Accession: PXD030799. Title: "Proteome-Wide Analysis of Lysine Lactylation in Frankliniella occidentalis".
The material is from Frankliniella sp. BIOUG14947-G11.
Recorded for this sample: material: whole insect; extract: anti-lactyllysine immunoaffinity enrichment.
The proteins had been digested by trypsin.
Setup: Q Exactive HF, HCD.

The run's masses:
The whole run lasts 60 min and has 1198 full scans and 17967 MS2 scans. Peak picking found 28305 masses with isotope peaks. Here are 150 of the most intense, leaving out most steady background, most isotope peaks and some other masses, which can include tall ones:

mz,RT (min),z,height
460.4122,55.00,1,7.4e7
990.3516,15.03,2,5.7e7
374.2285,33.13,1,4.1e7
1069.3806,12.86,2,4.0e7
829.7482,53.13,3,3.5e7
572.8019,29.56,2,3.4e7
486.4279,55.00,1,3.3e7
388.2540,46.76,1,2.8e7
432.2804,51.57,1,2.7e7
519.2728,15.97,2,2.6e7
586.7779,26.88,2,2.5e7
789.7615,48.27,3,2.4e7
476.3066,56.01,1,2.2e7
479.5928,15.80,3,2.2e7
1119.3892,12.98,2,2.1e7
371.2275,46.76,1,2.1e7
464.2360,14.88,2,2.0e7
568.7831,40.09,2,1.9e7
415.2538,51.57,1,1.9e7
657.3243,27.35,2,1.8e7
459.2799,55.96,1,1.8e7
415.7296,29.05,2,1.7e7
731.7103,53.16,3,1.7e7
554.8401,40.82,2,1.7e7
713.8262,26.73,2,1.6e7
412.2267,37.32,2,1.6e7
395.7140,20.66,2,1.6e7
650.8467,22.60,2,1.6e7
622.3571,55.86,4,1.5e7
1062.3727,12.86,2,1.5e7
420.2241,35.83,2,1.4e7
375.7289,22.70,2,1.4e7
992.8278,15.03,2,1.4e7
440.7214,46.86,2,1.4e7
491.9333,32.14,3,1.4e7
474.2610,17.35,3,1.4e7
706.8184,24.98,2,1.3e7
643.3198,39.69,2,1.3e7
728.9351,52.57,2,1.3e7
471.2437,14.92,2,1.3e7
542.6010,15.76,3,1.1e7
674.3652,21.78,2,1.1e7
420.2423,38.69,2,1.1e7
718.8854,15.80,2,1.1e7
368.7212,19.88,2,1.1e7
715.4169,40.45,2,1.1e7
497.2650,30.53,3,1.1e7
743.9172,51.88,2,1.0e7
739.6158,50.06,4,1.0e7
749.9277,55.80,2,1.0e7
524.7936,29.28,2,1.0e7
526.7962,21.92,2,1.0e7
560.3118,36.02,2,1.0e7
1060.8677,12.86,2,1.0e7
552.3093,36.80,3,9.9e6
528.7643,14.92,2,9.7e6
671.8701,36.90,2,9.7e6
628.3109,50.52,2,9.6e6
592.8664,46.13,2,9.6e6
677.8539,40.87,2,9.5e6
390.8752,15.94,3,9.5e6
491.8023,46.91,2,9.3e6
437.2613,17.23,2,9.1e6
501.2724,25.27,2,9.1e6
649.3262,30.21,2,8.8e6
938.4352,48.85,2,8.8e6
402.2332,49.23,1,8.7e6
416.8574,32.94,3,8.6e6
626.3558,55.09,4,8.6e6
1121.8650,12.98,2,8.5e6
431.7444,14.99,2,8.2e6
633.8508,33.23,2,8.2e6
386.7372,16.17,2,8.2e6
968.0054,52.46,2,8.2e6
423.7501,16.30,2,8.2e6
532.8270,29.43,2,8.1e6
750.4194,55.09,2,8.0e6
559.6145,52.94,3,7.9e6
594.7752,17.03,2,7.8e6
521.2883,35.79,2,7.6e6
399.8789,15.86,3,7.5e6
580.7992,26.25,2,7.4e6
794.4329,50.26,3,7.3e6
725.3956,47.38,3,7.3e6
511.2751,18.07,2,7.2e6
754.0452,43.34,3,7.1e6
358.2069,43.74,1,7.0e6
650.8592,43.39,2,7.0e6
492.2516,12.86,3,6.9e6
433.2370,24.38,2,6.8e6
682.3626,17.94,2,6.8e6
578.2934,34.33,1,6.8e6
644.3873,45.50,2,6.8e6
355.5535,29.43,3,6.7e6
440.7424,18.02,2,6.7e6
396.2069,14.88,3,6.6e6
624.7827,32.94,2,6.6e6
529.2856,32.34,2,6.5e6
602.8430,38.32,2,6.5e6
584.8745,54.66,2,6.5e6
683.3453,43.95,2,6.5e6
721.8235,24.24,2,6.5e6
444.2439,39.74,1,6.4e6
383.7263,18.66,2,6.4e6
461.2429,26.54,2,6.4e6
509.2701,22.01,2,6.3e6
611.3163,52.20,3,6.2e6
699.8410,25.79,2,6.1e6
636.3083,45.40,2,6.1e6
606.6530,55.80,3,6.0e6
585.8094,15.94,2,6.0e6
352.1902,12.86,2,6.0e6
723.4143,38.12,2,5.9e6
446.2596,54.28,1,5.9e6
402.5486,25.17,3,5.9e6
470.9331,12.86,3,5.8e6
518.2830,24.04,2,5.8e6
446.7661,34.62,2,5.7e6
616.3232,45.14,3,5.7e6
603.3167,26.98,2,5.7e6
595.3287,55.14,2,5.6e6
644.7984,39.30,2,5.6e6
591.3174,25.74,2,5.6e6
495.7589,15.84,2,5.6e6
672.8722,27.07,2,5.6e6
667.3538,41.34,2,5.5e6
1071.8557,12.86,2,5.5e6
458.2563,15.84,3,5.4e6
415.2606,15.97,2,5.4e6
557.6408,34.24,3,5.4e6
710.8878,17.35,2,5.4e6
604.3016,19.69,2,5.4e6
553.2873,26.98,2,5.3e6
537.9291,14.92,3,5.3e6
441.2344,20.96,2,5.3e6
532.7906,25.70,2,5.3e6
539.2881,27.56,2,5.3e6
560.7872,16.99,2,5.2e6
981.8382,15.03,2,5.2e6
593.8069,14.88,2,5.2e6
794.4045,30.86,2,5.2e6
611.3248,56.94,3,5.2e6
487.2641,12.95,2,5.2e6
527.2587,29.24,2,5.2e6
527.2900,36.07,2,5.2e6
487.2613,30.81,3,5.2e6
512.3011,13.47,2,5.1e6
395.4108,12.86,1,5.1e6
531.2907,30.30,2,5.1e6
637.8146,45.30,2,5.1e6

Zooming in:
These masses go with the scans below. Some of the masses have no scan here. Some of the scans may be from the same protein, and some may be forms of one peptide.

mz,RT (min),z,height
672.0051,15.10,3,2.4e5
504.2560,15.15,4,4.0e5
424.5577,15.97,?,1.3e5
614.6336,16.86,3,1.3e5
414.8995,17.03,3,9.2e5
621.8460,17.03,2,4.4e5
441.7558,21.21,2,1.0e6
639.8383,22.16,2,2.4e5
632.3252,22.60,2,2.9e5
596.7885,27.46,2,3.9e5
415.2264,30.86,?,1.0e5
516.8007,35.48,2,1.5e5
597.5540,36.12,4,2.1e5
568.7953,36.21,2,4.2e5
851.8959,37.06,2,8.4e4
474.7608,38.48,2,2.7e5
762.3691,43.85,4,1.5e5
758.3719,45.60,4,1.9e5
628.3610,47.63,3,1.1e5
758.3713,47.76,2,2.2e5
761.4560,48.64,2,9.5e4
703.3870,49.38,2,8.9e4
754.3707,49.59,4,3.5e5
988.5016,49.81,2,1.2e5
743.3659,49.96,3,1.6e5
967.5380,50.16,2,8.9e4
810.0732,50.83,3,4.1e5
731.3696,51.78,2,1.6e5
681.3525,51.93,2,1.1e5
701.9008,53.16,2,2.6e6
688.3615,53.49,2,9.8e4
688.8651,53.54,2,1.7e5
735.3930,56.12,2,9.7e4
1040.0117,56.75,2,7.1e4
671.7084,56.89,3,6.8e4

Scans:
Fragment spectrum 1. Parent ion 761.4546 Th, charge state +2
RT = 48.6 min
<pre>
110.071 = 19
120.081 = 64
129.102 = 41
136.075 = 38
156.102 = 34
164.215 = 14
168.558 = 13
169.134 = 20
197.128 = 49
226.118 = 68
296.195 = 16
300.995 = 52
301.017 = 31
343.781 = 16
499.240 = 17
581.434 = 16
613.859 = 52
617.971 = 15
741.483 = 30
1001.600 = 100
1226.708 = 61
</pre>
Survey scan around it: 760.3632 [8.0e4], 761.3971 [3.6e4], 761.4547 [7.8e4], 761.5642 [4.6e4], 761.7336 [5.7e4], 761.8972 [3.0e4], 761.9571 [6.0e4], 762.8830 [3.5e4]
Top candidate: VPVPQPYPVK(+72.02)VVK
Confidence: 0.35
Next best: other, 0.65
From: Zinc finger protein 512B (KUF71_007111, A0AAE1LGX8, Frankliniella fusca), if the peptide is right
Identified fragments: y1-H2O (129.102) | immonium Y (136.075) | a2 (169.134) | b2 (197.128) | internal PQ (226.118) | b3 (296.195) | y10²⁺ (613.859) | y6 (741.483) | y8 (1001.600) | y10 (1226.708)

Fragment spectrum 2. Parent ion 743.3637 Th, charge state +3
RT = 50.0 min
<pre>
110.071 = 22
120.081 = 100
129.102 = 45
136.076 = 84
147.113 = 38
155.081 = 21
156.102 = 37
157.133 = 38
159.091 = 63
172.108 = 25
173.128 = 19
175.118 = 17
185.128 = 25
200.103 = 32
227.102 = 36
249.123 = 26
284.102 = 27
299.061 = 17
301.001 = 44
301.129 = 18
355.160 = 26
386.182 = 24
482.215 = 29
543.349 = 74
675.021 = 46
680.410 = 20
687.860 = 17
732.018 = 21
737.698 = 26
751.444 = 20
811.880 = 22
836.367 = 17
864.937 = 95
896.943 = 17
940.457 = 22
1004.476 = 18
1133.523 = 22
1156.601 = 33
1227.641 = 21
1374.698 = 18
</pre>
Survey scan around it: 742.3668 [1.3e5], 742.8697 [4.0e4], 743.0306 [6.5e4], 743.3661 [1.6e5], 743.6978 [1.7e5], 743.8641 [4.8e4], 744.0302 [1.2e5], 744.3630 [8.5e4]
Top candidate: QAWNPEQFANQYAHPTVVK
Confidence: 0.90
From: Basic juvenile hormone-suppressible protein 2-like (LOC113216224, A0A9C6U9M6, Frankliniella occidentalis)
Identified fragments: immonium H (110.071) | immonium F (120.081) | y1-H2O (129.102) | immonium Y (136.076) | y1 (147.113) | immonium W (159.091) | a2 (172.108) | y3²⁺ (173.128) | b2 (200.103) | internal PE (227.102) | internal WN (301.129) | internal PEQ (355.160) | b3 (386.182) | b4-H2O (482.215) | y5 (543.349) | y6 (680.410) | y12²⁺ (687.860) | y7 (751.444) | b7-H2O (836.367) | y15²⁺ (864.937) | y10 (1156.601) | y11 (1227.641)

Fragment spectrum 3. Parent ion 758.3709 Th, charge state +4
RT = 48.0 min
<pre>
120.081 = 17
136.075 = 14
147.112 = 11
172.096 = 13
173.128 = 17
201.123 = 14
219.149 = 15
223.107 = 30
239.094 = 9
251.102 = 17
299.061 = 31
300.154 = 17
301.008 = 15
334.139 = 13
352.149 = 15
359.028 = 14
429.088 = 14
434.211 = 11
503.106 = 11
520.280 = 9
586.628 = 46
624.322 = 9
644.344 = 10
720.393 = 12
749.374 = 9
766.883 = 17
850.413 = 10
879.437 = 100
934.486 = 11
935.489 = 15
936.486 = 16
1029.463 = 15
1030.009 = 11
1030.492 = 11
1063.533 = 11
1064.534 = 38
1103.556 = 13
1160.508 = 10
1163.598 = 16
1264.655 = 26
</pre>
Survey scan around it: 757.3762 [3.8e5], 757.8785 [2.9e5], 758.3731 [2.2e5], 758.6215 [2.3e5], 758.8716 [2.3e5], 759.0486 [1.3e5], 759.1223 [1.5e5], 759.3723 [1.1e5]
Top candidate: FVSM(+15.99)YK(+72.02)QGMLPQGEIFHVHNDSHLK
Confidence: 0.25
Next best: other, 0.75
From: Basic juvenile hormone-suppressible protein 2-like (LOC113216224, A0A9C6U9M6, Frankliniella occidentalis), if the peptide is right
Identified fragments: immonium F (120.081) | immonium Y (136.075) | y1 (147.112) | a2 (219.149) | internal GEI (300.154) | y15³⁺ (586.628) | y16³⁺ (624.322) | y13²⁺ (766.883) | y7 (850.413) | y15²⁺ (879.437) | b8 (1029.463) | y18²⁺ (1030.009) | b9 (1160.508)

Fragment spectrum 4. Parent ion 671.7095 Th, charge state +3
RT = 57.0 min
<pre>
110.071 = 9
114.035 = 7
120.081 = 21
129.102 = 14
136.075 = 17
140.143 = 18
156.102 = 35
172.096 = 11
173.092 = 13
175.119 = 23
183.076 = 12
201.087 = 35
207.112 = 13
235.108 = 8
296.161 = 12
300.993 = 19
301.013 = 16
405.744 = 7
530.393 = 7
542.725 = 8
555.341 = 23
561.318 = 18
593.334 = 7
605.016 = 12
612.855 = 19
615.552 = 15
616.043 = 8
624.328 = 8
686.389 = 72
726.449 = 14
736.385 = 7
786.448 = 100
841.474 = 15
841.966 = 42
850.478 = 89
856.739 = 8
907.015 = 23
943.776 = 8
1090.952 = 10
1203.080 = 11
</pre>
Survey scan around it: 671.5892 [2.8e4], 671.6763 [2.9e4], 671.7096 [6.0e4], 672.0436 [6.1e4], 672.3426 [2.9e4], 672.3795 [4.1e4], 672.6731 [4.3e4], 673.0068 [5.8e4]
Top candidate: EAIQK(+72.02)FDNLRPLIVER
Confidence: 0.90
From: Coatomer subunit beta (LOC113205467, A0A6J1SE42, Frankliniella occidentalis)
Identified fragments: immonium F (120.081) | a2 (173.092) | y1 (175.119) | b2-H2O (183.076) | b2 (201.087) | b3-H2O (296.161) | y9²⁺ (555.341) | y14³⁺ (605.016) | y10²⁺ (612.855) | b5-H2O (624.328) | y11²⁺ (686.389) | y6 (726.449) | y12²⁺ (786.448) | y13-H2O²⁺ (841.474) | y13-NH3²⁺ (841.966) | y13²⁺ (850.478) | y14²⁺ (907.015)

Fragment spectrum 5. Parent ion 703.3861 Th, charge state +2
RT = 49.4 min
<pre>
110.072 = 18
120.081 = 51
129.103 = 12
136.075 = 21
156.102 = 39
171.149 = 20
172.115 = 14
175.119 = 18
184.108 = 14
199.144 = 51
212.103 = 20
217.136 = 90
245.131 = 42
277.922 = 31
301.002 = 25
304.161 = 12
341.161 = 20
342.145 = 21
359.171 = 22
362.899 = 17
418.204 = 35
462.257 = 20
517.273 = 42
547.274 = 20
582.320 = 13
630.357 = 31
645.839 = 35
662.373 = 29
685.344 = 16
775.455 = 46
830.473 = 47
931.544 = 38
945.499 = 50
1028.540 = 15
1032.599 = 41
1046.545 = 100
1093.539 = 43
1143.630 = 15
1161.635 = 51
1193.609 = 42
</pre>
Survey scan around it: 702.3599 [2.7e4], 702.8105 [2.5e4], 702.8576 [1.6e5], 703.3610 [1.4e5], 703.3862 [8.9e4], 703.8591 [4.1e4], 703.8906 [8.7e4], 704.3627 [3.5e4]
Top candidate: MIETGVISLK(+72.02)DK
Confidence: 0.85
Next best: other, 0.15
From: ATP synthase subunit beta (LOC113218387, A0A6J1TNW4, Frankliniella occidentalis)
Identified fragments: y1-H2O (129.103) | a2 (217.136) | b2 (245.131) | y3 (462.257) | y5 (662.373) | y6 (775.455) | y8 (931.544) | y9 (1032.599) | y10-H2O (1143.630) | y10 (1161.635)

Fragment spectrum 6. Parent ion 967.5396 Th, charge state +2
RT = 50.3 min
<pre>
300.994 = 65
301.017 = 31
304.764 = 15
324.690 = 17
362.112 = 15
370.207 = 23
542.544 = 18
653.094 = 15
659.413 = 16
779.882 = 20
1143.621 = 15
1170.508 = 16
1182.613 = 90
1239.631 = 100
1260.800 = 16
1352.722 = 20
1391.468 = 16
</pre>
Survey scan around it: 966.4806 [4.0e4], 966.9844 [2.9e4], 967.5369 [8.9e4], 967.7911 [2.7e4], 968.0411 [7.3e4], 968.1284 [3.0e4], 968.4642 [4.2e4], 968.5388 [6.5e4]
Top candidate: GVNVVLLGPPGSGK(+72.02)GTQGPK
Confidence: 0.25
Next best: other, 0.75
From: Adenylate kinase (LOC113214410, A0A6J1TFD3, Frankliniella occidentalis), if the peptide is right
Identified fragments: b4 (370.207) | y12 (1182.613) | y13 (1239.631) | y14 (1352.722)

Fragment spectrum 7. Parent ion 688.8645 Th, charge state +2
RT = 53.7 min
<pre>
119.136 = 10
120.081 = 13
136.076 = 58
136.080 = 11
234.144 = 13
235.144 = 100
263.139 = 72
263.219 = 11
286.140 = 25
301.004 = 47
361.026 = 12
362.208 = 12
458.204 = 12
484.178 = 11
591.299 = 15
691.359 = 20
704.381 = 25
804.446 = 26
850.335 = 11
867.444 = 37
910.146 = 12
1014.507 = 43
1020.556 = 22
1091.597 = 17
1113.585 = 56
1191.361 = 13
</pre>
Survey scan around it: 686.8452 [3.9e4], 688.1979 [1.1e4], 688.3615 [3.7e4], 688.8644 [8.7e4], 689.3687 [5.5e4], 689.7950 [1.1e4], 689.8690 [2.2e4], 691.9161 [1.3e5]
Top candidate: YVVFYIK(+72.02)DEK picked at isotope +1
Confidence: 0.55
Next best: YVVFYIKDEK(+72.02) picked at isotope +1, 0.20; other, 0.25
From: Cofilin/actin-depolymerizing factor homolog (LOC113216673, A0A9C6TP80, Frankliniella occidentalis), if the peptide is right
Identified fragments (first sequence): immonium F (120.081) | immonium Y (136.076) | a2 (235.144) | b2 (263.139) | b3 (362.208) | y4 (591.299) | y5 (704.381) | y6 (867.444) | y7 (1014.507) | y8 (1113.585)

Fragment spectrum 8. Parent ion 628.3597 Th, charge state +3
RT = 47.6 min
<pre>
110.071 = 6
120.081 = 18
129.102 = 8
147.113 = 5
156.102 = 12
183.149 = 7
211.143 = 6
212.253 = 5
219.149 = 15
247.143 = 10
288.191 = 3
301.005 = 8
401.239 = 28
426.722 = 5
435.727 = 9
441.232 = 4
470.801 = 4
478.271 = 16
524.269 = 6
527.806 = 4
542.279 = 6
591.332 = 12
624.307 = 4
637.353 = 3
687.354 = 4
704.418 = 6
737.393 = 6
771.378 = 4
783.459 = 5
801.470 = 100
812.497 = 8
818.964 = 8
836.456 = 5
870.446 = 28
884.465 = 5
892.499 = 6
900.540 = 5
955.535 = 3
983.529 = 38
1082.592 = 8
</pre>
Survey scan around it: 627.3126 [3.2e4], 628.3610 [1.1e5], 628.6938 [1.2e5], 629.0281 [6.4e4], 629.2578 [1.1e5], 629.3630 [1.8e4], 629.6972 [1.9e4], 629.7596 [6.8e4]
Top candidate: VFTGHAGK(+72.02)LVPLTETIK
Confidence: 0.90
From: ATP synthase subunit beta (LOC113218387, A0A6J1TNW4, Frankliniella occidentalis)
Identified fragments: immonium H (110.071) | immonium F (120.081) | y1-H2O (129.102) | y1 (147.113) | internal PL-CO (183.149) | internal PL (211.143) | a2 (219.149) | b2 (247.143) | y7²⁺ (401.239) | b8-H2O²⁺ (426.722) | b8²⁺ (435.727) | internal PLTE (441.232) | internal PLTET (542.279) | y5 (591.332) | y6 (704.418) | y7-H2O (783.459) | y7 (801.470) | y15²⁺ (818.964) | b8 (870.446) | y16²⁺ (892.499) | y8 (900.540) | a9 (955.535) | b9 (983.529) | b10 (1082.592)

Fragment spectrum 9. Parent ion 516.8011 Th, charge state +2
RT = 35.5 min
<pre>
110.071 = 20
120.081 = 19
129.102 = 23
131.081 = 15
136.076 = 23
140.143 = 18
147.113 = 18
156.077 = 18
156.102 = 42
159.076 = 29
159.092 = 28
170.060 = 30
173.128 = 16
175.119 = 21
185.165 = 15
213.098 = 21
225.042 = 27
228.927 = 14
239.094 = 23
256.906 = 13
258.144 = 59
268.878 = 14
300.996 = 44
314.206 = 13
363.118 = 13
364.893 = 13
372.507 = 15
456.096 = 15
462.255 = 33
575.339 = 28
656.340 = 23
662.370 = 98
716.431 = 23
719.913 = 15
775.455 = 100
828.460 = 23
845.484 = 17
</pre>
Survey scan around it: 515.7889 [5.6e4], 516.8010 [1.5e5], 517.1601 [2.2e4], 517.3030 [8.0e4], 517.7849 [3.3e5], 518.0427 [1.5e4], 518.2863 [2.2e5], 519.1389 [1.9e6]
Against scan 5, this peptide measures about 373.17 Da lighter. The peaks in common include that scan's y3, y5 and y6.
Top candidate: TGVISLK(+72.02)DK
Confidence: 0.90
From: ATP synthase subunit beta (LOC113218387, A0A6J1TNW4, Frankliniella occidentalis)
Identified fragments: y1-H2O (129.102) | a2 (131.081) | y1 (147.113) | b2 (159.076) | b3 (258.144) | internal ISL (314.206) | y3 (462.255) | y4 (575.339) | y5 (662.370) | y6 (775.455)

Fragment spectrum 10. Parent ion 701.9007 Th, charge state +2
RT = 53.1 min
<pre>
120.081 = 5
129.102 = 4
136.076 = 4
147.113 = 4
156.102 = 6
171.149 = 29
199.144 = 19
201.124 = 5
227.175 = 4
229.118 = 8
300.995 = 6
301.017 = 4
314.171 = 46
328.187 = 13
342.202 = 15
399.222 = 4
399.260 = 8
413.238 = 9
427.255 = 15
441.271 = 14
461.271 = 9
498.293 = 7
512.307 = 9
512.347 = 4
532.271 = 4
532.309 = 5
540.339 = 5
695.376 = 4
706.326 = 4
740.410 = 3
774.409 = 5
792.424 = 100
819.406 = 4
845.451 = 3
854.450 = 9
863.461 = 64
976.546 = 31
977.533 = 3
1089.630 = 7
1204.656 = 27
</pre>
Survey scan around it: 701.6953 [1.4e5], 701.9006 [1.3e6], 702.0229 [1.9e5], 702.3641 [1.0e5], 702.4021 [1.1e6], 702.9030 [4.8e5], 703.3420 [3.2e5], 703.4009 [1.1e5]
Top candidate: VVDLLAPYAK(+72.02)GGK
Confidence: 0.90
From: ATP synthase subunit beta (LOC113218387, A0A6J1TNW4, Frankliniella occidentalis)
Identified fragments: y1-H2O (129.102) | immonium Y (136.076) | y1 (147.113) | a2 (171.149) | b2 (199.144) | internal DL-CO (201.124) | internal LL (227.175) | internal DL (229.118) | b3 (314.171) | internal VDL (328.187) | internal DLL (342.202) | a4 (399.260) | internal DLLA (413.238) | b4 (427.255) | internal VDLL (441.271) | y4 (461.271) | a5 (512.347) | y5 (532.309) | b5 (540.339) | y6 (695.376) | y7 (792.424) | y8 (863.461) | y9 (976.546) | y10 (1089.630) | y11 (1204.656)

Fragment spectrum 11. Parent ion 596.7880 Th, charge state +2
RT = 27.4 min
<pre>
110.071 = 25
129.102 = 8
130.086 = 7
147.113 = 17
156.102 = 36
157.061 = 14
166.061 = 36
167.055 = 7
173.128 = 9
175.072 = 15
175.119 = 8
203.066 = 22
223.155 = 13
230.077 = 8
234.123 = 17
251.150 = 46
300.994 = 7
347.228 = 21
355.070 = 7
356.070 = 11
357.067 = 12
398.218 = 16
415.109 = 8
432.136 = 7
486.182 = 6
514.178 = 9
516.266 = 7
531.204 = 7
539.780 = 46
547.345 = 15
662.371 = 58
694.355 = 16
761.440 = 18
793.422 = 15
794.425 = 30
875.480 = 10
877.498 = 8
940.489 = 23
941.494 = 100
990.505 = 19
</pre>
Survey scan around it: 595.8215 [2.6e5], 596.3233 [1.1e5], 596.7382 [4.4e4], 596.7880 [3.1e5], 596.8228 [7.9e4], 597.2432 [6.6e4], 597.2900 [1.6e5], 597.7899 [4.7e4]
Top candidate: SDDNVDSLK(+72.02)K
Confidence: 0.90
From: Adenylate kinase (LOC113214410, A0A6J1TFD3, Frankliniella occidentalis)
Identified fragments: y1-H2O (129.102) | y1-NH3 (130.086) | y1 (147.113) | a2 (175.072) | b2 (203.066) | y2 (347.228) | b4-NH3 (415.109) | b4 (432.136) | b5-NH3 (514.178) | internal DSLK(+72.02) (516.266) | b5 (531.204) | y4 (547.345) | y5 (662.371) | y6 (761.440) | y7 (875.480) | y8 (990.505)

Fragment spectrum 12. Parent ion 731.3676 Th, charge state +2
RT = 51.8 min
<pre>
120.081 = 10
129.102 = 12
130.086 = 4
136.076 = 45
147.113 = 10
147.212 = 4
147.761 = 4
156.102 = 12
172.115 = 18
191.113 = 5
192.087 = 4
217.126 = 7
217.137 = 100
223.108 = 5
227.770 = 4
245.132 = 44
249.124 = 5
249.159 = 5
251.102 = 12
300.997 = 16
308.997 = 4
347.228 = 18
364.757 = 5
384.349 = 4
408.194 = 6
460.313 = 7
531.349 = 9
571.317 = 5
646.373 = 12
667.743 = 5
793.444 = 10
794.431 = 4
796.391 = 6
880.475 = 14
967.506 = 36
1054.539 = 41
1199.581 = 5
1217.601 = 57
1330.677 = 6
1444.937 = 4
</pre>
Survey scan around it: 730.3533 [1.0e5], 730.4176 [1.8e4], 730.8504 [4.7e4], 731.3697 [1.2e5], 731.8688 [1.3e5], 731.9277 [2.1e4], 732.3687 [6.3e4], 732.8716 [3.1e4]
Top candidate: MLYSSSFDALK(+72.02)K
Confidence: 0.90
From: Cofilin/actin-depolymerizing factor homolog (LOC113216673, A0A9C6TP80, Frankliniella occidentalis)
Identified fragments: immonium F (120.081) | y1-H2O (129.102) | y1-NH3 (130.086) | immonium Y (136.076) | y1 (147.113) | a2 (217.137) | internal YS-CO (223.108) | b2 (245.132) | internal YS (251.102) | y2 (347.228) | b3 (408.194) | y3 (460.313) | y4 (531.349) | y5 (646.373) | y6 (793.444) | y7 (880.475) | y8 (967.506) | y9 (1054.539) | y10-H2O (1199.581) | y10 (1217.601) | y11 (1330.677)

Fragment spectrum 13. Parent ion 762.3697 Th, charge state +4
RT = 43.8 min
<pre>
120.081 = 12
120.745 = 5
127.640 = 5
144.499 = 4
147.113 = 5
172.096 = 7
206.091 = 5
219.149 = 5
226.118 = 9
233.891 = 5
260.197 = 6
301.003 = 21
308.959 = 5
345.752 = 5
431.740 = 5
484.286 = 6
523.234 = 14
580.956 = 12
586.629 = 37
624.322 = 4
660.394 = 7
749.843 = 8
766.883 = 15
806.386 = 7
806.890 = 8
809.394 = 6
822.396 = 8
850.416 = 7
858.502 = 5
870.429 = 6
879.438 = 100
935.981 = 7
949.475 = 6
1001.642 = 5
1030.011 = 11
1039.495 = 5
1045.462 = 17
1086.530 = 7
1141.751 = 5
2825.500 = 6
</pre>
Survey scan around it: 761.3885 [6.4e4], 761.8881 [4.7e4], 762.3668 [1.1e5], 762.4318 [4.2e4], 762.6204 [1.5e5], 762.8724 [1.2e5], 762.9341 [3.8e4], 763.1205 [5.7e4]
Top candidate: FVSM(+15.99)YK(+86.04)Q(+0.98)GMLPQGEIFHVHNDSHLK picked at isotope +1
Confidence: 0.35
Next best: other, 0.65
From: Basic juvenile hormone-suppressible protein 2-like (LOC113216224, A0A9C6U9M6, Frankliniella occidentalis), if the peptide is right
Identified fragments: immonium F (120.081) | y1 (147.113) | a2 (219.149) | internal PQ (226.118) | y2 (260.197) | y4 (484.286) | y15³⁺ (586.629) | y16³⁺ (624.322) | y13²⁺ (766.883) | y14-NH3²⁺ (822.396) | y7 (850.416) | y15-H2O²⁺ (870.429) | y15²⁺ (879.438) | y16²⁺ (935.981) | y18²⁺ (1030.011)

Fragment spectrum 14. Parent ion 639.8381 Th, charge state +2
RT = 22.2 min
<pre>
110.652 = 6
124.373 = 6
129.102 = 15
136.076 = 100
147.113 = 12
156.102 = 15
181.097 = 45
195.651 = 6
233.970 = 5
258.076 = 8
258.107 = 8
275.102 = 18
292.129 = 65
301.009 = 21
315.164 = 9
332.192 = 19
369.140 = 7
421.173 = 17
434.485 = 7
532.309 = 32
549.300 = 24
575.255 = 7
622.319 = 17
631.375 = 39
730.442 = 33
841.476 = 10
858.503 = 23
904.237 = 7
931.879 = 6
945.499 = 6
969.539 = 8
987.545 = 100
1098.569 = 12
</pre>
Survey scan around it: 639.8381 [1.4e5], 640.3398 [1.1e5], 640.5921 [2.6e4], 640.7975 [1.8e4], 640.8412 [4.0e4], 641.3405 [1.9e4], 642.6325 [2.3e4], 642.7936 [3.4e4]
Top candidate: YQEQVVK(+72.02)NAK
Confidence: 0.90
From: Serine hydroxymethyltransferase (LOC113211977, A0A6J1T3Y4, Frankliniella occidentalis)
Identified fragments: y1-H2O (129.102) | immonium Y (136.076) | y1 (147.113) | internal QE (258.107) | b2-NH3 (275.102) | b2 (292.129) | y3-NH3 (315.164) | y3 (332.192) | b3 (421.173) | y4 (532.309) | y9-H2O²⁺ (549.300) | y5 (631.375) | y6 (730.442) | y7-NH3 (841.476) | y7 (858.503) | y8-H2O (969.539) | y8 (987.545) | y9-NH3 (1098.569)

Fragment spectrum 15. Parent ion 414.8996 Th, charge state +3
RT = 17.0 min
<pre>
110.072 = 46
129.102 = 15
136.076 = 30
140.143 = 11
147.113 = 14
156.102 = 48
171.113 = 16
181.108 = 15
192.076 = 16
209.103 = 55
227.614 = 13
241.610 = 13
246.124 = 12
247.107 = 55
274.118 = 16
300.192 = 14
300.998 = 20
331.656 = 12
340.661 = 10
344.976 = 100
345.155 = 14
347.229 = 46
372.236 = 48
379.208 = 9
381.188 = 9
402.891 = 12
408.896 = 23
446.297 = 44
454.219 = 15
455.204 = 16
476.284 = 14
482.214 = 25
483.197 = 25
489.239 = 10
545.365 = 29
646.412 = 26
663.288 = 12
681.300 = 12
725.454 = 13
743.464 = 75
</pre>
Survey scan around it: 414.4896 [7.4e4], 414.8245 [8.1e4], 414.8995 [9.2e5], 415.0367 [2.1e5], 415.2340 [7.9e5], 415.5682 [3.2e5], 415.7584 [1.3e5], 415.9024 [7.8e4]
Top candidate: QYAHPTVVK(+72.02)K
Confidence: 0.90
From: Basic juvenile hormone-suppressible protein 2-like (LOC113216224, A0A9C6U9M6, Frankliniella occidentalis)
Identified fragments: immonium H (110.072) | y1-H2O (129.102) | immonium Y (136.076) | y1 (147.113) | internal AH-CO (181.108) | internal AH (209.103) | b4-H2O²⁺ (241.610) | b2-H2O (274.118) | internal VK(+72.02) (300.192) | b6-H2O²⁺ (340.661) | b3-H2O (345.155) | y2 (347.229) | y6²⁺ (372.236) | precursor-H2O³⁺ (408.896) | y3 (446.297) | y8²⁺ (476.284) | b4-H2O (482.214) | b4-NH3 (483.197) | y4 (545.365) | y5 (646.412) | b6-NH3 (681.300) | y6-H2O (725.454) | y6 (743.464)

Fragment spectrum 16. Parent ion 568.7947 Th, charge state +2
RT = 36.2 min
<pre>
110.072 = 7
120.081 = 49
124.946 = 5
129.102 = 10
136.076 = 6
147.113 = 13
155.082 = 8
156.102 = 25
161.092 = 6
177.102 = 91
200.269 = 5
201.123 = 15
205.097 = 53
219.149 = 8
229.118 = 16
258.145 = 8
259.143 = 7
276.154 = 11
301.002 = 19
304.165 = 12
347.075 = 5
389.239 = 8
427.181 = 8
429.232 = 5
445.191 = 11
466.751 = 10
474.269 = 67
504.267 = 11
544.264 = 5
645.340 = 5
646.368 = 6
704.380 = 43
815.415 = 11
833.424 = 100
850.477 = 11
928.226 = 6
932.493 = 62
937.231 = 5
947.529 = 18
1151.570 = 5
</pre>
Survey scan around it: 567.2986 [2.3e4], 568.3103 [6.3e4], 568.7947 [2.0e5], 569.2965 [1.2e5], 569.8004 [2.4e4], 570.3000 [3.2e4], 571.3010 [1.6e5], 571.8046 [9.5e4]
Top candidate: GFVEK(+72.02)DIEK
Confidence: 0.90
From: Serine hydroxymethyltransferase (LOC113211977, A0A6J1T3Y4, Frankliniella occidentalis)
Identified fragments: immonium F (120.081) | y1-H2O (129.102) | y1 (147.113) | a2 (177.102) | internal VE-CO (201.123) | b2 (205.097) | internal VE (229.118) | y2-H2O (258.145) | y2 (276.154) | b3 (304.165) | y3 (389.239) | internal EK(+72.02)D-H2O (427.181) | internal VEK(+72.02) (429.232) | internal EK(+72.02)D (445.191) | y7²⁺ (466.751) | y4 (504.267) | internal VEK(+72.02)D (544.264) | y5 (704.380) | y6-H2O (815.415) | y6 (833.424) | y7 (932.493)

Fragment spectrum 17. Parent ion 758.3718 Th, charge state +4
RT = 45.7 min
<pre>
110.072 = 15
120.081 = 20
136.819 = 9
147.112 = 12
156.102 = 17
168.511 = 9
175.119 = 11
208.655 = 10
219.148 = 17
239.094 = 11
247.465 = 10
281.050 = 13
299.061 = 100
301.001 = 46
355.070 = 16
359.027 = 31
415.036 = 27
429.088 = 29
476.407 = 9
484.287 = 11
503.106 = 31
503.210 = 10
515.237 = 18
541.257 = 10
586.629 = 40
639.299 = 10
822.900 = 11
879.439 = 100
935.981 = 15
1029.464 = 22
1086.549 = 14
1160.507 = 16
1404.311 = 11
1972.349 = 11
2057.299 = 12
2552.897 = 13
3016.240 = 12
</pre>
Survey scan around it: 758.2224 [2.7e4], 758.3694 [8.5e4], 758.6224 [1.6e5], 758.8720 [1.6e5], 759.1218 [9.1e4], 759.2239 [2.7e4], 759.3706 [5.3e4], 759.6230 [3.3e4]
Top candidate: FVSMYK(+86.04)Q(+0.98)GMLPQGEIFHVHNDSHLK picked at isotope +1
Confidence: 0.40
Next best: other, 0.60
From: Basic juvenile hormone-suppressible protein 2-like (LOC113216224, A0A9C6U9M6, Frankliniella occidentalis), if the peptide is right
Identified fragments: immonium H (110.072) | immonium F (120.081) | y1 (147.112) | a2 (219.148) | y4 (484.287) | y15³⁺ (586.629) | y15²⁺ (879.439) | y16²⁺ (935.981) | y9 (1086.549)

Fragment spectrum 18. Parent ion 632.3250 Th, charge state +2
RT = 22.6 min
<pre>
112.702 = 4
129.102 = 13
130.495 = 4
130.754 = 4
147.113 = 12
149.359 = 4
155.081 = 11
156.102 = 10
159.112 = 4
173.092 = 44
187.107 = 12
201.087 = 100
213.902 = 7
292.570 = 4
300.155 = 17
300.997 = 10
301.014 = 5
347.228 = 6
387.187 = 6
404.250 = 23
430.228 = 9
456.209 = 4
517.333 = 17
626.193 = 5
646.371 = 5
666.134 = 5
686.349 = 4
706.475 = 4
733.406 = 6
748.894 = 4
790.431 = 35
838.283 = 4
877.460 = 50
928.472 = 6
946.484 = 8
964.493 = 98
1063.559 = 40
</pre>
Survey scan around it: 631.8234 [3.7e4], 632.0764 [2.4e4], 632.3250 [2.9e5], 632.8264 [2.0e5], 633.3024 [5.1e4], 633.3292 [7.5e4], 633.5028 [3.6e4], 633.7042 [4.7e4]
Top candidate: AEVSSGSELGK(+72.02)K
Confidence: 0.90
From: Adenylate kinase (LOC113214410, A0A6J1TFD3, Frankliniella occidentalis)
Identified fragments: y1-H2O (129.102) | y1 (147.113) | internal VS-CO (159.112) | a2 (173.092) | internal VS (187.107) | b2 (201.087) | b3 (300.155) | y2 (347.228) | b4 (387.187) | y3 (404.250) | y8-H2O²⁺ (430.228) | b5-H2O (456.209) | y4 (517.333) | y5 (646.371) | y6 (733.406) | y7 (790.431) | y8 (877.460) | y9-H2O (946.484) | y9 (964.493) | y10 (1063.559)

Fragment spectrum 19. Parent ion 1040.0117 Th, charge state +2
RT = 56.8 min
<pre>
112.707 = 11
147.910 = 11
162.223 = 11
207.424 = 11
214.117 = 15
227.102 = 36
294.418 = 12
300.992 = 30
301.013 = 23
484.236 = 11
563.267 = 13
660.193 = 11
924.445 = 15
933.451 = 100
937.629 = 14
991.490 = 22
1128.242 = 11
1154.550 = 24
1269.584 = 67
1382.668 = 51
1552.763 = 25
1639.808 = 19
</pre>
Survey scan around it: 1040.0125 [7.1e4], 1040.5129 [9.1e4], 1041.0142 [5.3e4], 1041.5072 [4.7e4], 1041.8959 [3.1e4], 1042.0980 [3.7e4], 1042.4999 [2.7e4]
Top candidate: VNPESGLIDYDK(+72.02)LDETAK
Confidence: 0.40
Next best: other, 0.60
From: Serine hydroxymethyltransferase (LOC113211977, A0A6J1T3Y4, Frankliniella occidentalis), if the peptide is right
Identified fragments: b2 (214.117) | internal PE (227.102) | internal PESGL (484.236) | y5 (563.267) | y16-H2O²⁺ (924.445) | y16²⁺ (933.451) | y8 (991.490) | y9 (1154.550) | y10 (1269.584) | y11 (1382.668) | y13 (1552.763) | y14 (1639.808)

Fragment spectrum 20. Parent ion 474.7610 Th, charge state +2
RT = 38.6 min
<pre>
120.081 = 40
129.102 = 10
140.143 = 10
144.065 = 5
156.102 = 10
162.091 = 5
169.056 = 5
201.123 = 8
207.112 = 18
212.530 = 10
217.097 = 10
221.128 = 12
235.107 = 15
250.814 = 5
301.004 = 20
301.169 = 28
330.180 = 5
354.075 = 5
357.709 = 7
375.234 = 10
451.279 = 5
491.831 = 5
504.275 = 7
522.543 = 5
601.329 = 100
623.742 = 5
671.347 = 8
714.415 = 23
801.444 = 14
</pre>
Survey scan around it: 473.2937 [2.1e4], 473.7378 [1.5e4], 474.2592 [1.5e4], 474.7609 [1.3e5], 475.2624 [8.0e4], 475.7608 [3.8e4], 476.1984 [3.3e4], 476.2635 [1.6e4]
Top candidate: FSLPEK(+72.02)R
Confidence: 0.90
From: Pyrimidodiazepine synthase (LOC113209890, A0A6J1SQ89, Frankliniella occidentalis)
Identified fragments: immonium F (120.081) | internal SL (201.123) | a2 (207.112) | b2-H2O (217.097) | b2 (235.107) | y4²⁺ (301.169) | b3-H2O (330.180) | y5²⁺ (357.709) | y2 (375.234) | y3 (504.275) | y4 (601.329) | y5 (714.415) | y6 (801.444)

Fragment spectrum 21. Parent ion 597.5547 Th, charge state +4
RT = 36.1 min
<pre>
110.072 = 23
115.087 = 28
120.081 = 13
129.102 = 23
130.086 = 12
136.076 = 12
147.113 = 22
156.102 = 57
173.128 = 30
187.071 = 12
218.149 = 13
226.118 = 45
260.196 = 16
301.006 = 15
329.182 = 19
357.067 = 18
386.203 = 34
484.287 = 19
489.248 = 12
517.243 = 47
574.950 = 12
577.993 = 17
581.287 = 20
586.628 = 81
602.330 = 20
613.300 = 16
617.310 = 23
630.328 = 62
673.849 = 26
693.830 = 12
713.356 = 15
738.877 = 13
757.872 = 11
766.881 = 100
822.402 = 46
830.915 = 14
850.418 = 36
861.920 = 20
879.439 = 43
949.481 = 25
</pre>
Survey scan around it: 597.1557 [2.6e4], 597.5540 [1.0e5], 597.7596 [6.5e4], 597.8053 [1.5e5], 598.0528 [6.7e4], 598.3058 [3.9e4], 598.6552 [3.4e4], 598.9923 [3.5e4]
Top candidate: K(+72.02)QGMLPQGEIFHVHNDSHLK
Confidence: 0.90
From: Basic juvenile hormone-suppressible protein 2-like (LOC113216224, A0A9C6U9M6, Frankliniella occidentalis)
Identified fragments: immonium H (110.072) | immonium F (120.081) | y1-H2O (129.102) | y1-NH3 (130.086) | y1 (147.113) | a1 (173.128) | internal GE (187.071) | internal PQ (226.118) | y2 (260.196) | b2 (329.182) | b3 (386.203) | y4 (484.287) | a4 (489.248) | b4 (517.243) | y15³⁺ (586.628) | a5 (602.330) | b5-NH3 (613.300) | y10²⁺ (617.310) | b5 (630.328) | y11²⁺ (673.849) | y6 (713.356) | y13-H2O²⁺ (757.872) | y13²⁺ (766.881) | y14-NH3²⁺ (822.402) | y14²⁺ (830.915) | y7 (850.418) | y15²⁺ (879.439) | y8 (949.481)

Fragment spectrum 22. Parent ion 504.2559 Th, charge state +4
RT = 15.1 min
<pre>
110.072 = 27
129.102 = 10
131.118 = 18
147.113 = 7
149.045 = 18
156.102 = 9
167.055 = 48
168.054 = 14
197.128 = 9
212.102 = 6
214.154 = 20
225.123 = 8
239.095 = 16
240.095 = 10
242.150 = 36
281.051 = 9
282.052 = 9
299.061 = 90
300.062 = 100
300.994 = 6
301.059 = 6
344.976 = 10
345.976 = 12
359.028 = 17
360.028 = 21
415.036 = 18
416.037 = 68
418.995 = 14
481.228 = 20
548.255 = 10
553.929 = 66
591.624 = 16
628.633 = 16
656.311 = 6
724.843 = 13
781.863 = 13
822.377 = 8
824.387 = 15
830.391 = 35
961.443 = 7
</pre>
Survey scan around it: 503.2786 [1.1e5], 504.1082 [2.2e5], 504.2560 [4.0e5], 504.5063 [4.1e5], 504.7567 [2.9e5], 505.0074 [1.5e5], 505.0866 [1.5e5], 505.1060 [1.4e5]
Top candidate: LQIPNHNVHHGNYQNTK
Confidence: 0.99
From: Basic juvenile hormone-suppressible protein 2-like (LOC113216224, A0A9C6U9M6, Frankliniella occidentalis)
Identified fragments: immonium H (110.072) | y1-H2O (129.102) | y1 (147.113) | a2 (214.154) | b2-NH3 (225.123) | b2 (242.150) | y8²⁺ (481.228) | y14³⁺ (553.929) | y15³⁺ (591.624) | y11²⁺ (656.311) | y12²⁺ (724.843) | y13²⁺ (781.863) | y7 (824.387) | y14²⁺ (830.391) | y8 (961.443)

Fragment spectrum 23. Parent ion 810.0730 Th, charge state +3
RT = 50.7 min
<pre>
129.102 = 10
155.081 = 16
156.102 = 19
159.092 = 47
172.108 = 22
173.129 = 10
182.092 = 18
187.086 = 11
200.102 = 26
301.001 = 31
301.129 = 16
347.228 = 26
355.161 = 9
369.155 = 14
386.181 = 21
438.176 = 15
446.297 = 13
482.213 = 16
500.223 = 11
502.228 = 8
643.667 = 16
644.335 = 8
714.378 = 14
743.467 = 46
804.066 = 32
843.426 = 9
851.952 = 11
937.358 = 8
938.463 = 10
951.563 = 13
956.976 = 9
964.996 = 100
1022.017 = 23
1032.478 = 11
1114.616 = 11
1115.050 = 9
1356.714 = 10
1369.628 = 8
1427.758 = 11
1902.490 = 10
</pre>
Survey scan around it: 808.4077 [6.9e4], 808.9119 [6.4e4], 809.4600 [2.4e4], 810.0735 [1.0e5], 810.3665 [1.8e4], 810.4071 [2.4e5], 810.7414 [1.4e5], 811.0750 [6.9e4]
Relative to scan 15, the neutral mass is about 1185.52 Da heavier. Shared peaks include that scan's y2, y3 and y6. Moved by the same mass, divided by the ion's charge: that scan's y6²⁺ to 964.996 (y16²⁺ here).
Top candidate: QAWNPEQFANQYAHPTVVK(+72.02)K
Confidence: 0.90
From: Basic juvenile hormone-suppressible protein 2-like (LOC113216224, A0A9C6U9M6, Frankliniella occidentalis)
Identified fragments: y1-H2O (129.102) | immonium W (159.092) | a2 (172.108) | b2-H2O (182.092) | b2 (200.102) | internal WN (301.129) | y2 (347.228) | internal PEQ (355.161) | b3-NH3 (369.155) | b3 (386.181) | y3 (446.297) | b4-H2O (482.213) | b4 (500.223) | internal PEQF (502.228) | y12²⁺ (714.378) | y6 (743.467) | precursor-H2O³⁺ (804.066) | y14-NH3²⁺ (843.426) | y14²⁺ (851.952) | y8 (951.563) | y16²⁺ (964.996) | y17²⁺ (1022.017) | b18-H2O²⁺ (1032.478) | y9 (1114.616) | y18²⁺ (1115.050) | y11 (1356.714) | y12 (1427.758)

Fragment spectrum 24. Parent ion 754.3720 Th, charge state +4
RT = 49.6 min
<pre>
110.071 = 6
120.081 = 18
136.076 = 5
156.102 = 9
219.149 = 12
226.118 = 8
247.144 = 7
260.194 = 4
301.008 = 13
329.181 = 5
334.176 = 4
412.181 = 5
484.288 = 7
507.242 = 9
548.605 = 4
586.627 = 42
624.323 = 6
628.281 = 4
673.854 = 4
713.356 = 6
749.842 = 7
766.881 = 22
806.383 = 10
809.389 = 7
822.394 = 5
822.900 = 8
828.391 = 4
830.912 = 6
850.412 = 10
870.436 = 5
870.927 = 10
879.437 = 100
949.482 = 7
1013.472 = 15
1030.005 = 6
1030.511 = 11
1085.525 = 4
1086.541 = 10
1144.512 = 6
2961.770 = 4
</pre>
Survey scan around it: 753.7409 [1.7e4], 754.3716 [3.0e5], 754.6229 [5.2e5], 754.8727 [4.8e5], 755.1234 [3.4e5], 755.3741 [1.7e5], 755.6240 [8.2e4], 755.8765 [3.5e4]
Against scan 21, this peptide measures about 627.27 Da heavier. The peaks in common include scan 21's y6, y7, y8, y11²⁺, y13²⁺, y14²⁺, y15²⁺ and y15³⁺. Shifted by that mass: scan 21's b3 to 1013.472 (b8 here), b4 to 1144.512 (b9 here).
Top candidate: FVSMYK(+72.02)QGMLPQGEIFHVHNDSHLK
Confidence: 0.80
Next best: other, 0.20
From: Basic juvenile hormone-suppressible protein 2-like (LOC113216224, A0A9C6U9M6, Frankliniella occidentalis), if the peptide is right
Identified fragments: immonium H (110.071) | immonium F (120.081) | immonium Y (136.076) | a2 (219.149) | internal PQ (226.118) | b2 (247.144) | y2 (260.194) | internal K(+72.02)Q (329.181) | b3 (334.176) | internal PQGE (412.181) | y4 (484.288) | b8²⁺ (507.242) | y15³⁺ (586.627) | y16³⁺ (624.323) | b5 (628.281) | y11²⁺ (673.854) | y6 (713.356) | y13²⁺ (766.881) | y14-NH3²⁺ (822.394) | y14-NH3²⁺ isotope (822.900) | b6 (828.391) | y14²⁺ (830.912) | y7 (850.412) | y15-H2O²⁺ (870.436) | y15-NH3²⁺ (870.927) | y15²⁺ (879.437) | y8 (949.482) | b8 (1013.472) | y18²⁺ (1030.005) | y18²⁺ isotope (1030.511) | y19-NH3²⁺ (1085.525) | y9 (1086.541) | b9 (1144.512)

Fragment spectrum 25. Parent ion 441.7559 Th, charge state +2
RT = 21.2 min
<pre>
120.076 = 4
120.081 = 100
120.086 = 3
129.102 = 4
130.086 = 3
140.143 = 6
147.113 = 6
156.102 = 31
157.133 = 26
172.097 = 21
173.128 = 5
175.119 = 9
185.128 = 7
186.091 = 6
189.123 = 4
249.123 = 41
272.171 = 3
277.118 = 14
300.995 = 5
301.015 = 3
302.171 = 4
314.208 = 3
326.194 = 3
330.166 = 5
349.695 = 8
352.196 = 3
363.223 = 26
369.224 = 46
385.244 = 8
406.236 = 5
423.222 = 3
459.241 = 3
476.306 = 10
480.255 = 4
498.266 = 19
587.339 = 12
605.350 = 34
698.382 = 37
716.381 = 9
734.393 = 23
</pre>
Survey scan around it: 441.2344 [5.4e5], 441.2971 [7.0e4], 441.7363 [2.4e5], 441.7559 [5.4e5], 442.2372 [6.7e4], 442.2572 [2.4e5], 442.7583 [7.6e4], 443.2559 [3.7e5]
Top candidate: ALK(+72.02)EPPR
Confidence: 0.90
From: Large ribosomal subunit protein uL11 (LOC113202057, A0A6J1RY88, Frankliniella occidentalis)
Identified fragments: a2 (157.133) | y1 (175.119) | b2 (185.128) | y2 (272.171) | y5²⁺ (349.695) | y3-NH3 (352.196) | y3 (369.224) | b3 (385.244) | y6²⁺ (406.236) | y4-H2O (480.255) | y4 (498.266) | y5 (698.382)

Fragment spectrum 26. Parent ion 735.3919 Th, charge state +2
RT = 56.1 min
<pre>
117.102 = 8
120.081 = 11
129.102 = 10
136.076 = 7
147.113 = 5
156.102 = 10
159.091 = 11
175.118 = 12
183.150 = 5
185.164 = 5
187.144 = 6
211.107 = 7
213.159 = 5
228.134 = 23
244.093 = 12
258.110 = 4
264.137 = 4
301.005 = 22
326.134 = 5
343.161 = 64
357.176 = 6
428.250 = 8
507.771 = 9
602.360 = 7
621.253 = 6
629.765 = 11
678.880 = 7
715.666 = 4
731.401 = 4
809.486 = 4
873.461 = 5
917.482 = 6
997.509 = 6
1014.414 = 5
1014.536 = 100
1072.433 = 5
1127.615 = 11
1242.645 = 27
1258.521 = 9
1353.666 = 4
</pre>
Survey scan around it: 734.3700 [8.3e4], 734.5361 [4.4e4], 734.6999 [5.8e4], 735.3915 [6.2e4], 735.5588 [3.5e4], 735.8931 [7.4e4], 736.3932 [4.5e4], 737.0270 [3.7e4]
Top candidate: VQDLPWENLK(+72.02)R
Confidence: 0.85
Next best: other, 0.15
From: Adenylate kinase (LOC113214410, A0A6J1TFD3, Frankliniella occidentalis)
Identified fragments: immonium W (159.091) | y1 (175.118) | b2-NH3 (211.107) | b2 (228.134) | internal QD (244.093) | b3-NH3 (326.134) | b3 (343.161) | internal QDL (357.176) | internal NLK(+72.02) (428.250) | y7²⁺ (507.771) | y4 (602.360) | y5 (731.401) | y6 (917.482) | y7-NH3 (997.509) | y7 (1014.536) | y8 (1127.615) | y9 (1242.645) | y10-NH3 (1353.666)

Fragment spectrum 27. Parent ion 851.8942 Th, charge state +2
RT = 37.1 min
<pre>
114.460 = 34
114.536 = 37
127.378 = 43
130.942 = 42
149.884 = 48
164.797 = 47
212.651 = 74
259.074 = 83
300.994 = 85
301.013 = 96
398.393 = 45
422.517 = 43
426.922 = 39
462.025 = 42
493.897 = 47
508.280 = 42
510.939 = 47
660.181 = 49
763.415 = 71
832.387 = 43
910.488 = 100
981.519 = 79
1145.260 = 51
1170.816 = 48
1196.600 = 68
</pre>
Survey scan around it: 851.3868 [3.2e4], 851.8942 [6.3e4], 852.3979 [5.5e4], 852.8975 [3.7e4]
Top candidate: EM(+15.99)TENTAFSSK(+72.02)IEK
Confidence: 0.25
Next best: EM(+15.99)TENTAFSSKIEK(+72.02), 0.15; other, 0.60
From: Serine hydroxymethyltransferase (LOC113211977, A0A6J1T3Y4, Frankliniella occidentalis), if the peptide is right
Identified fragments (first sequence): b2-H2O (259.074) | y6 (763.415) | y7 (910.488) | y8 (981.519) | y10 (1196.600)

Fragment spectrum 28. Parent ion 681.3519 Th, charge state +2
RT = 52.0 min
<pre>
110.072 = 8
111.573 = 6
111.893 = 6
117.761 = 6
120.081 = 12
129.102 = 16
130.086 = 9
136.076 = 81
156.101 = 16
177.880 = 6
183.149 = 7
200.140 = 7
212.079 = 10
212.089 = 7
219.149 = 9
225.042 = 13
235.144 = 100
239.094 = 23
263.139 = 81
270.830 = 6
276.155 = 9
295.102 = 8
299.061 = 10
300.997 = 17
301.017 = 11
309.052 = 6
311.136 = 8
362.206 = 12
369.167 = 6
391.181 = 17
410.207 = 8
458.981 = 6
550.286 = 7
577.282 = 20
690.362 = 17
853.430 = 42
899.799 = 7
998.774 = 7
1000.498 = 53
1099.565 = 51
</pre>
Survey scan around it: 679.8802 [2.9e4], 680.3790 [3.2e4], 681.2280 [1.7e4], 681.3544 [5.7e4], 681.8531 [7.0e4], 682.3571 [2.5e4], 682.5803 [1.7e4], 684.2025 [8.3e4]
Top candidate: YVVFYIK(+58.01)DEK
Confidence: 0.75
Next best: other, 0.25
From: Cofilin/actin-depolymerizing factor homolog (LOC113216673, A0A9C6TP80, Frankliniella occidentalis), if the peptide is right
Identified fragments: immonium F (120.081) | y1-H2O (129.102) | y1-NH3 (130.086) | immonium Y (136.076) | a2 (235.144) | b2 (263.139) | y2 (276.155) | internal FY (311.136) | b3 (362.206) | y3 (391.181) | internal VFY (410.207) | y8²⁺ (550.286) | y4 (577.282) | y5 (690.362) | y6 (853.430) | y7 (1000.498) | y8 (1099.565)

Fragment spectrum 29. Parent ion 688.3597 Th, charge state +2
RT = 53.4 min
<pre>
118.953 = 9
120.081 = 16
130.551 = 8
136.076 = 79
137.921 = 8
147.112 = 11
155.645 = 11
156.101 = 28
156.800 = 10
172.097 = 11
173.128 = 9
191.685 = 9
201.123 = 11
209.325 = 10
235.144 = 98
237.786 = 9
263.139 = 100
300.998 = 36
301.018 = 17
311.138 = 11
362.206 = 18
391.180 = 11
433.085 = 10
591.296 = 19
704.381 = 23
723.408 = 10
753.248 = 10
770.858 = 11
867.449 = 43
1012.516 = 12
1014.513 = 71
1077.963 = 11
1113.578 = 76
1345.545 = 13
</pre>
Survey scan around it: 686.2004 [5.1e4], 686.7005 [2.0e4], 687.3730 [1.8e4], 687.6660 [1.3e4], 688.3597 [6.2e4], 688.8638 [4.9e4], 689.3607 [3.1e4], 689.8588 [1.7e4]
Top candidate: YVVFYIK(+72.02)DEK
Confidence: 0.90
From: Cofilin/actin-depolymerizing factor homolog (LOC113216673, A0A9C6TP80, Frankliniella occidentalis)
Identified fragments: immonium F (120.081) | immonium Y (136.076) | y1 (147.112) | a2 (235.144) | b2 (263.139) | internal FY (311.138) | b3 (362.206) | y3 (391.180) | y4 (591.296) | y5 (704.381) | y6 (867.449) | y7 (1014.513) | y8 (1113.578)

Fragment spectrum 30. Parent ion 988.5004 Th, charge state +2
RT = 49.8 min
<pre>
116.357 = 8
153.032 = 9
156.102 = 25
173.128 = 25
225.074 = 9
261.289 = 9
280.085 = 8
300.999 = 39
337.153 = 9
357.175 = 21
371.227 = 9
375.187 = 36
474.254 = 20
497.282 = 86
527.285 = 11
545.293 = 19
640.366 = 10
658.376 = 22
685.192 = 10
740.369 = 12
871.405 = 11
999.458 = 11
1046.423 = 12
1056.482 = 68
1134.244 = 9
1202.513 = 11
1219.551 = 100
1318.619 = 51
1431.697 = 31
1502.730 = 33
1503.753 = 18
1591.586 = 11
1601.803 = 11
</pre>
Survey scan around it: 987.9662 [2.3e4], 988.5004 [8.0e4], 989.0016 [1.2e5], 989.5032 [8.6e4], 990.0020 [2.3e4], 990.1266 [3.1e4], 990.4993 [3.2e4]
Top candidate: SSK(+72.02)VALVYGQMNEPPGAR
Confidence: 0.90
From: ATP synthase subunit beta (LOC113218387, A0A6J1TNW4, Frankliniella occidentalis)
Identified fragments: b3-H2O (357.175) | internal K(+72.02)VA (371.227) | b3 (375.187) | b4 (474.254) | y5 (497.282) | b5-H2O (527.285) | b5 (545.293) | b6-H2O (640.366) | b6 (658.376) | y7 (740.369) | y8 (871.405) | y9 (999.458) | y10 (1056.482) | y11-NH3 (1202.513) | y11 (1219.551) | y12 (1318.619) | y13 (1431.697) | y14 (1502.730) | y15 (1601.803)

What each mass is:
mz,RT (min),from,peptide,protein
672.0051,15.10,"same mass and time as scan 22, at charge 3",LQIPNHNVHHGNYQNTK,Basic juvenile hormone-suppressible protein 2-like (A0A9C6U9M6)
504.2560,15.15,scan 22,LQIPNHNVHHGNYQNTK,Basic juvenile hormone-suppressible protein 2-like (A0A9C6U9M6)
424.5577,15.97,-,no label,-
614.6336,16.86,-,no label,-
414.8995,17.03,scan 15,QYAHPTVVK(+72.02)K,Basic juvenile hormone-suppressible protein 2-like (A0A9C6U9M6)
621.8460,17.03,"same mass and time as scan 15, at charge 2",QYAHPTVVK(+72.02)K,Basic juvenile hormone-suppressible protein 2-like (A0A9C6U9M6)
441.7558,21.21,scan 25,ALK(+72.02)EPPR,Large ribosomal subunit protein uL11 (A0A6J1RY88)
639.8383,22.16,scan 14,YQEQVVK(+72.02)NAK,Serine hydroxymethyltransferase (A0A6J1T3Y4)
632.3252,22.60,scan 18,AEVSSGSELGK(+72.02)K,Adenylate kinase (A0A6J1TFD3)
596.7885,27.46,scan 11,SDDNVDSLK(+72.02)K,Adenylate kinase (A0A6J1TFD3)
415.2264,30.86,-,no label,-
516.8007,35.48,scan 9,TGVISLK(+72.02)DK,ATP synthase subunit beta (A0A6J1TNW4)
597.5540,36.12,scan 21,K(+72.02)QGMLPQGEIFHVHNDSHLK,Basic juvenile hormone-suppressible protein 2-like (A0A9C6U9M6)
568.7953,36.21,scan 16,GFVEK(+72.02)DIEK,Serine hydroxymethyltransferase (A0A6J1T3Y4)
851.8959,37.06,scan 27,EM(+15.99)TENTAFSSK(+72.02)IEK (only a guess),"Serine hydroxymethyltransferase (A0A6J1T3Y4), if the peptide is right"
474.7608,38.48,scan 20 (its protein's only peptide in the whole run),FSLPEK(+72.02)R,Pyrimidodiazepine synthase (A0A6J1SQ89) (rests on one peptide)
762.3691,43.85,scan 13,FVSM(+15.99)YK(+86.04)Q(+0.98)GMLPQGEIFHVHNDSHLK picked at isotope +1 (only a guess),"Basic juvenile hormone-suppressible protein 2-like (A0A9C6U9M6), if the peptide is right"
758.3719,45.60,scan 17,FVSMYK(+86.04)Q(+0.98)GMLPQGEIFHVHNDSHLK picked at isotope +1 (only a guess),"Basic juvenile hormone-suppressible protein 2-like (A0A9C6U9M6), if the peptide is right"
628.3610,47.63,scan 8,VFTGHAGK(+72.02)LVPLTETIK,ATP synthase subunit beta (A0A6J1TNW4)
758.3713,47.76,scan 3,FVSM(+15.99)YK(+72.02)QGMLPQGEIFHVHNDSHLK (only a guess),"Basic juvenile hormone-suppressible protein 2-like (A0A9C6U9M6), if the peptide is right"
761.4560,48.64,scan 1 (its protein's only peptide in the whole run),VPVPQPYPVK(+72.02)VVK (only a guess),"Zinc finger protein 512B (A0AAE1LGX8), if the peptide is right (rests on one peptide)"
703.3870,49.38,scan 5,MIETGVISLK(+72.02)DK,ATP synthase subunit beta (A0A6J1TNW4)
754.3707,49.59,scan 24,FVSMYK(+72.02)QGMLPQGEIFHVHNDSHLK (uncertain),"Basic juvenile hormone-suppressible protein 2-like (A0A9C6U9M6), if the peptide is right"
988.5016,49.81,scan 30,SSK(+72.02)VALVYGQMNEPPGAR,ATP synthase subunit beta (A0A6J1TNW4)
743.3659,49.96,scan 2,QAWNPEQFANQYAHPTVVK,Basic juvenile hormone-suppressible protein 2-like (A0A9C6U9M6)
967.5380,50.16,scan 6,GVNVVLLGPPGSGK(+72.02)GTQGPK (only a guess),"Adenylate kinase (A0A6J1TFD3), if the peptide is right"
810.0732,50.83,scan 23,QAWNPEQFANQYAHPTVVK(+72.02)K,Basic juvenile hormone-suppressible protein 2-like (A0A9C6U9M6)
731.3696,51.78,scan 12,MLYSSSFDALK(+72.02)K,Cofilin/actin-depolymerizing factor homolog (A0A9C6TP80)
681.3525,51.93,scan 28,YVVFYIK(+58.01)DEK (uncertain),"Cofilin/actin-depolymerizing factor homolog (A0A9C6TP80), if the peptide is right"
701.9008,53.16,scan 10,VVDLLAPYAK(+72.02)GGK,ATP synthase subunit beta (A0A6J1TNW4)
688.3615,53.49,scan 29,YVVFYIK(+72.02)DEK,Cofilin/actin-depolymerizing factor homolog (A0A9C6TP80)
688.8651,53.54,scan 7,YVVFYIK(+72.02)DEK picked at isotope +1 (uncertain),"Cofilin/actin-depolymerizing factor homolog (A0A9C6TP80), if the peptide is right"
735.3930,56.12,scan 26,VQDLPWENLK(+72.02)R,Adenylate kinase (A0A6J1TFD3)
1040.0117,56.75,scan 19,VNPESGLIDYDK(+72.02)LDETAK (only a guess),"Serine hydroxymethyltransferase (A0A6J1T3Y4), if the peptide is right"
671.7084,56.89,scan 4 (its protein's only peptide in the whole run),EAIQK(+72.02)FDNLRPLIVER,Coatomer subunit beta (A0A6J1SE42) (rests on one peptide)

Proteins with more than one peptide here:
- Scans 2, 15, 21, 22 and 23: 5 peptides of Basic juvenile hormone-suppressible protein 2-like (LOC113216224, A0A9C6U9M6, Frankliniella occidentalis). These scans cover residues 18-34, 68-87 and 93-112 of its 213 residues. Scans 3, 13, 17 and 24 may belong here too.
- Scans 5, 8, 9, 10 and 30: 5 peptides of ATP synthase subunit beta (LOC113218387, A0A6J1TNW4, Frankliniella occidentalis). These scans cover residues 186-198, 247-276 and 470-486 of its 525 residues.
- Scans 11, 18 and 26: 3 peptides of Adenylate kinase (LOC113214410, A0A6J1TFD3, Frankliniella occidentalis). These scans cover residues 2-12, 74-85 and 198-207 of its 263 residues. Scan 6 may belong here too.
- Scans 12 and 29: 2 peptides of Cofilin/actin-depolymerizing factor homolog (LOC113216673, A0A9C6TP80, Frankliniella occidentalis). These scans cover residues 26-35 and 105-116 of its 148 residues. Scans 7 and 28 may belong here too.
- Scans 14 and 16: 2 peptides of Serine hydroxymethyltransferase (LOC113211977, A0A6J1T3Y4, Frankliniella occidentalis). These scans cover residues 313-322 and 398-406 of its 468 residues. Scans 19 and 27 may belong here too.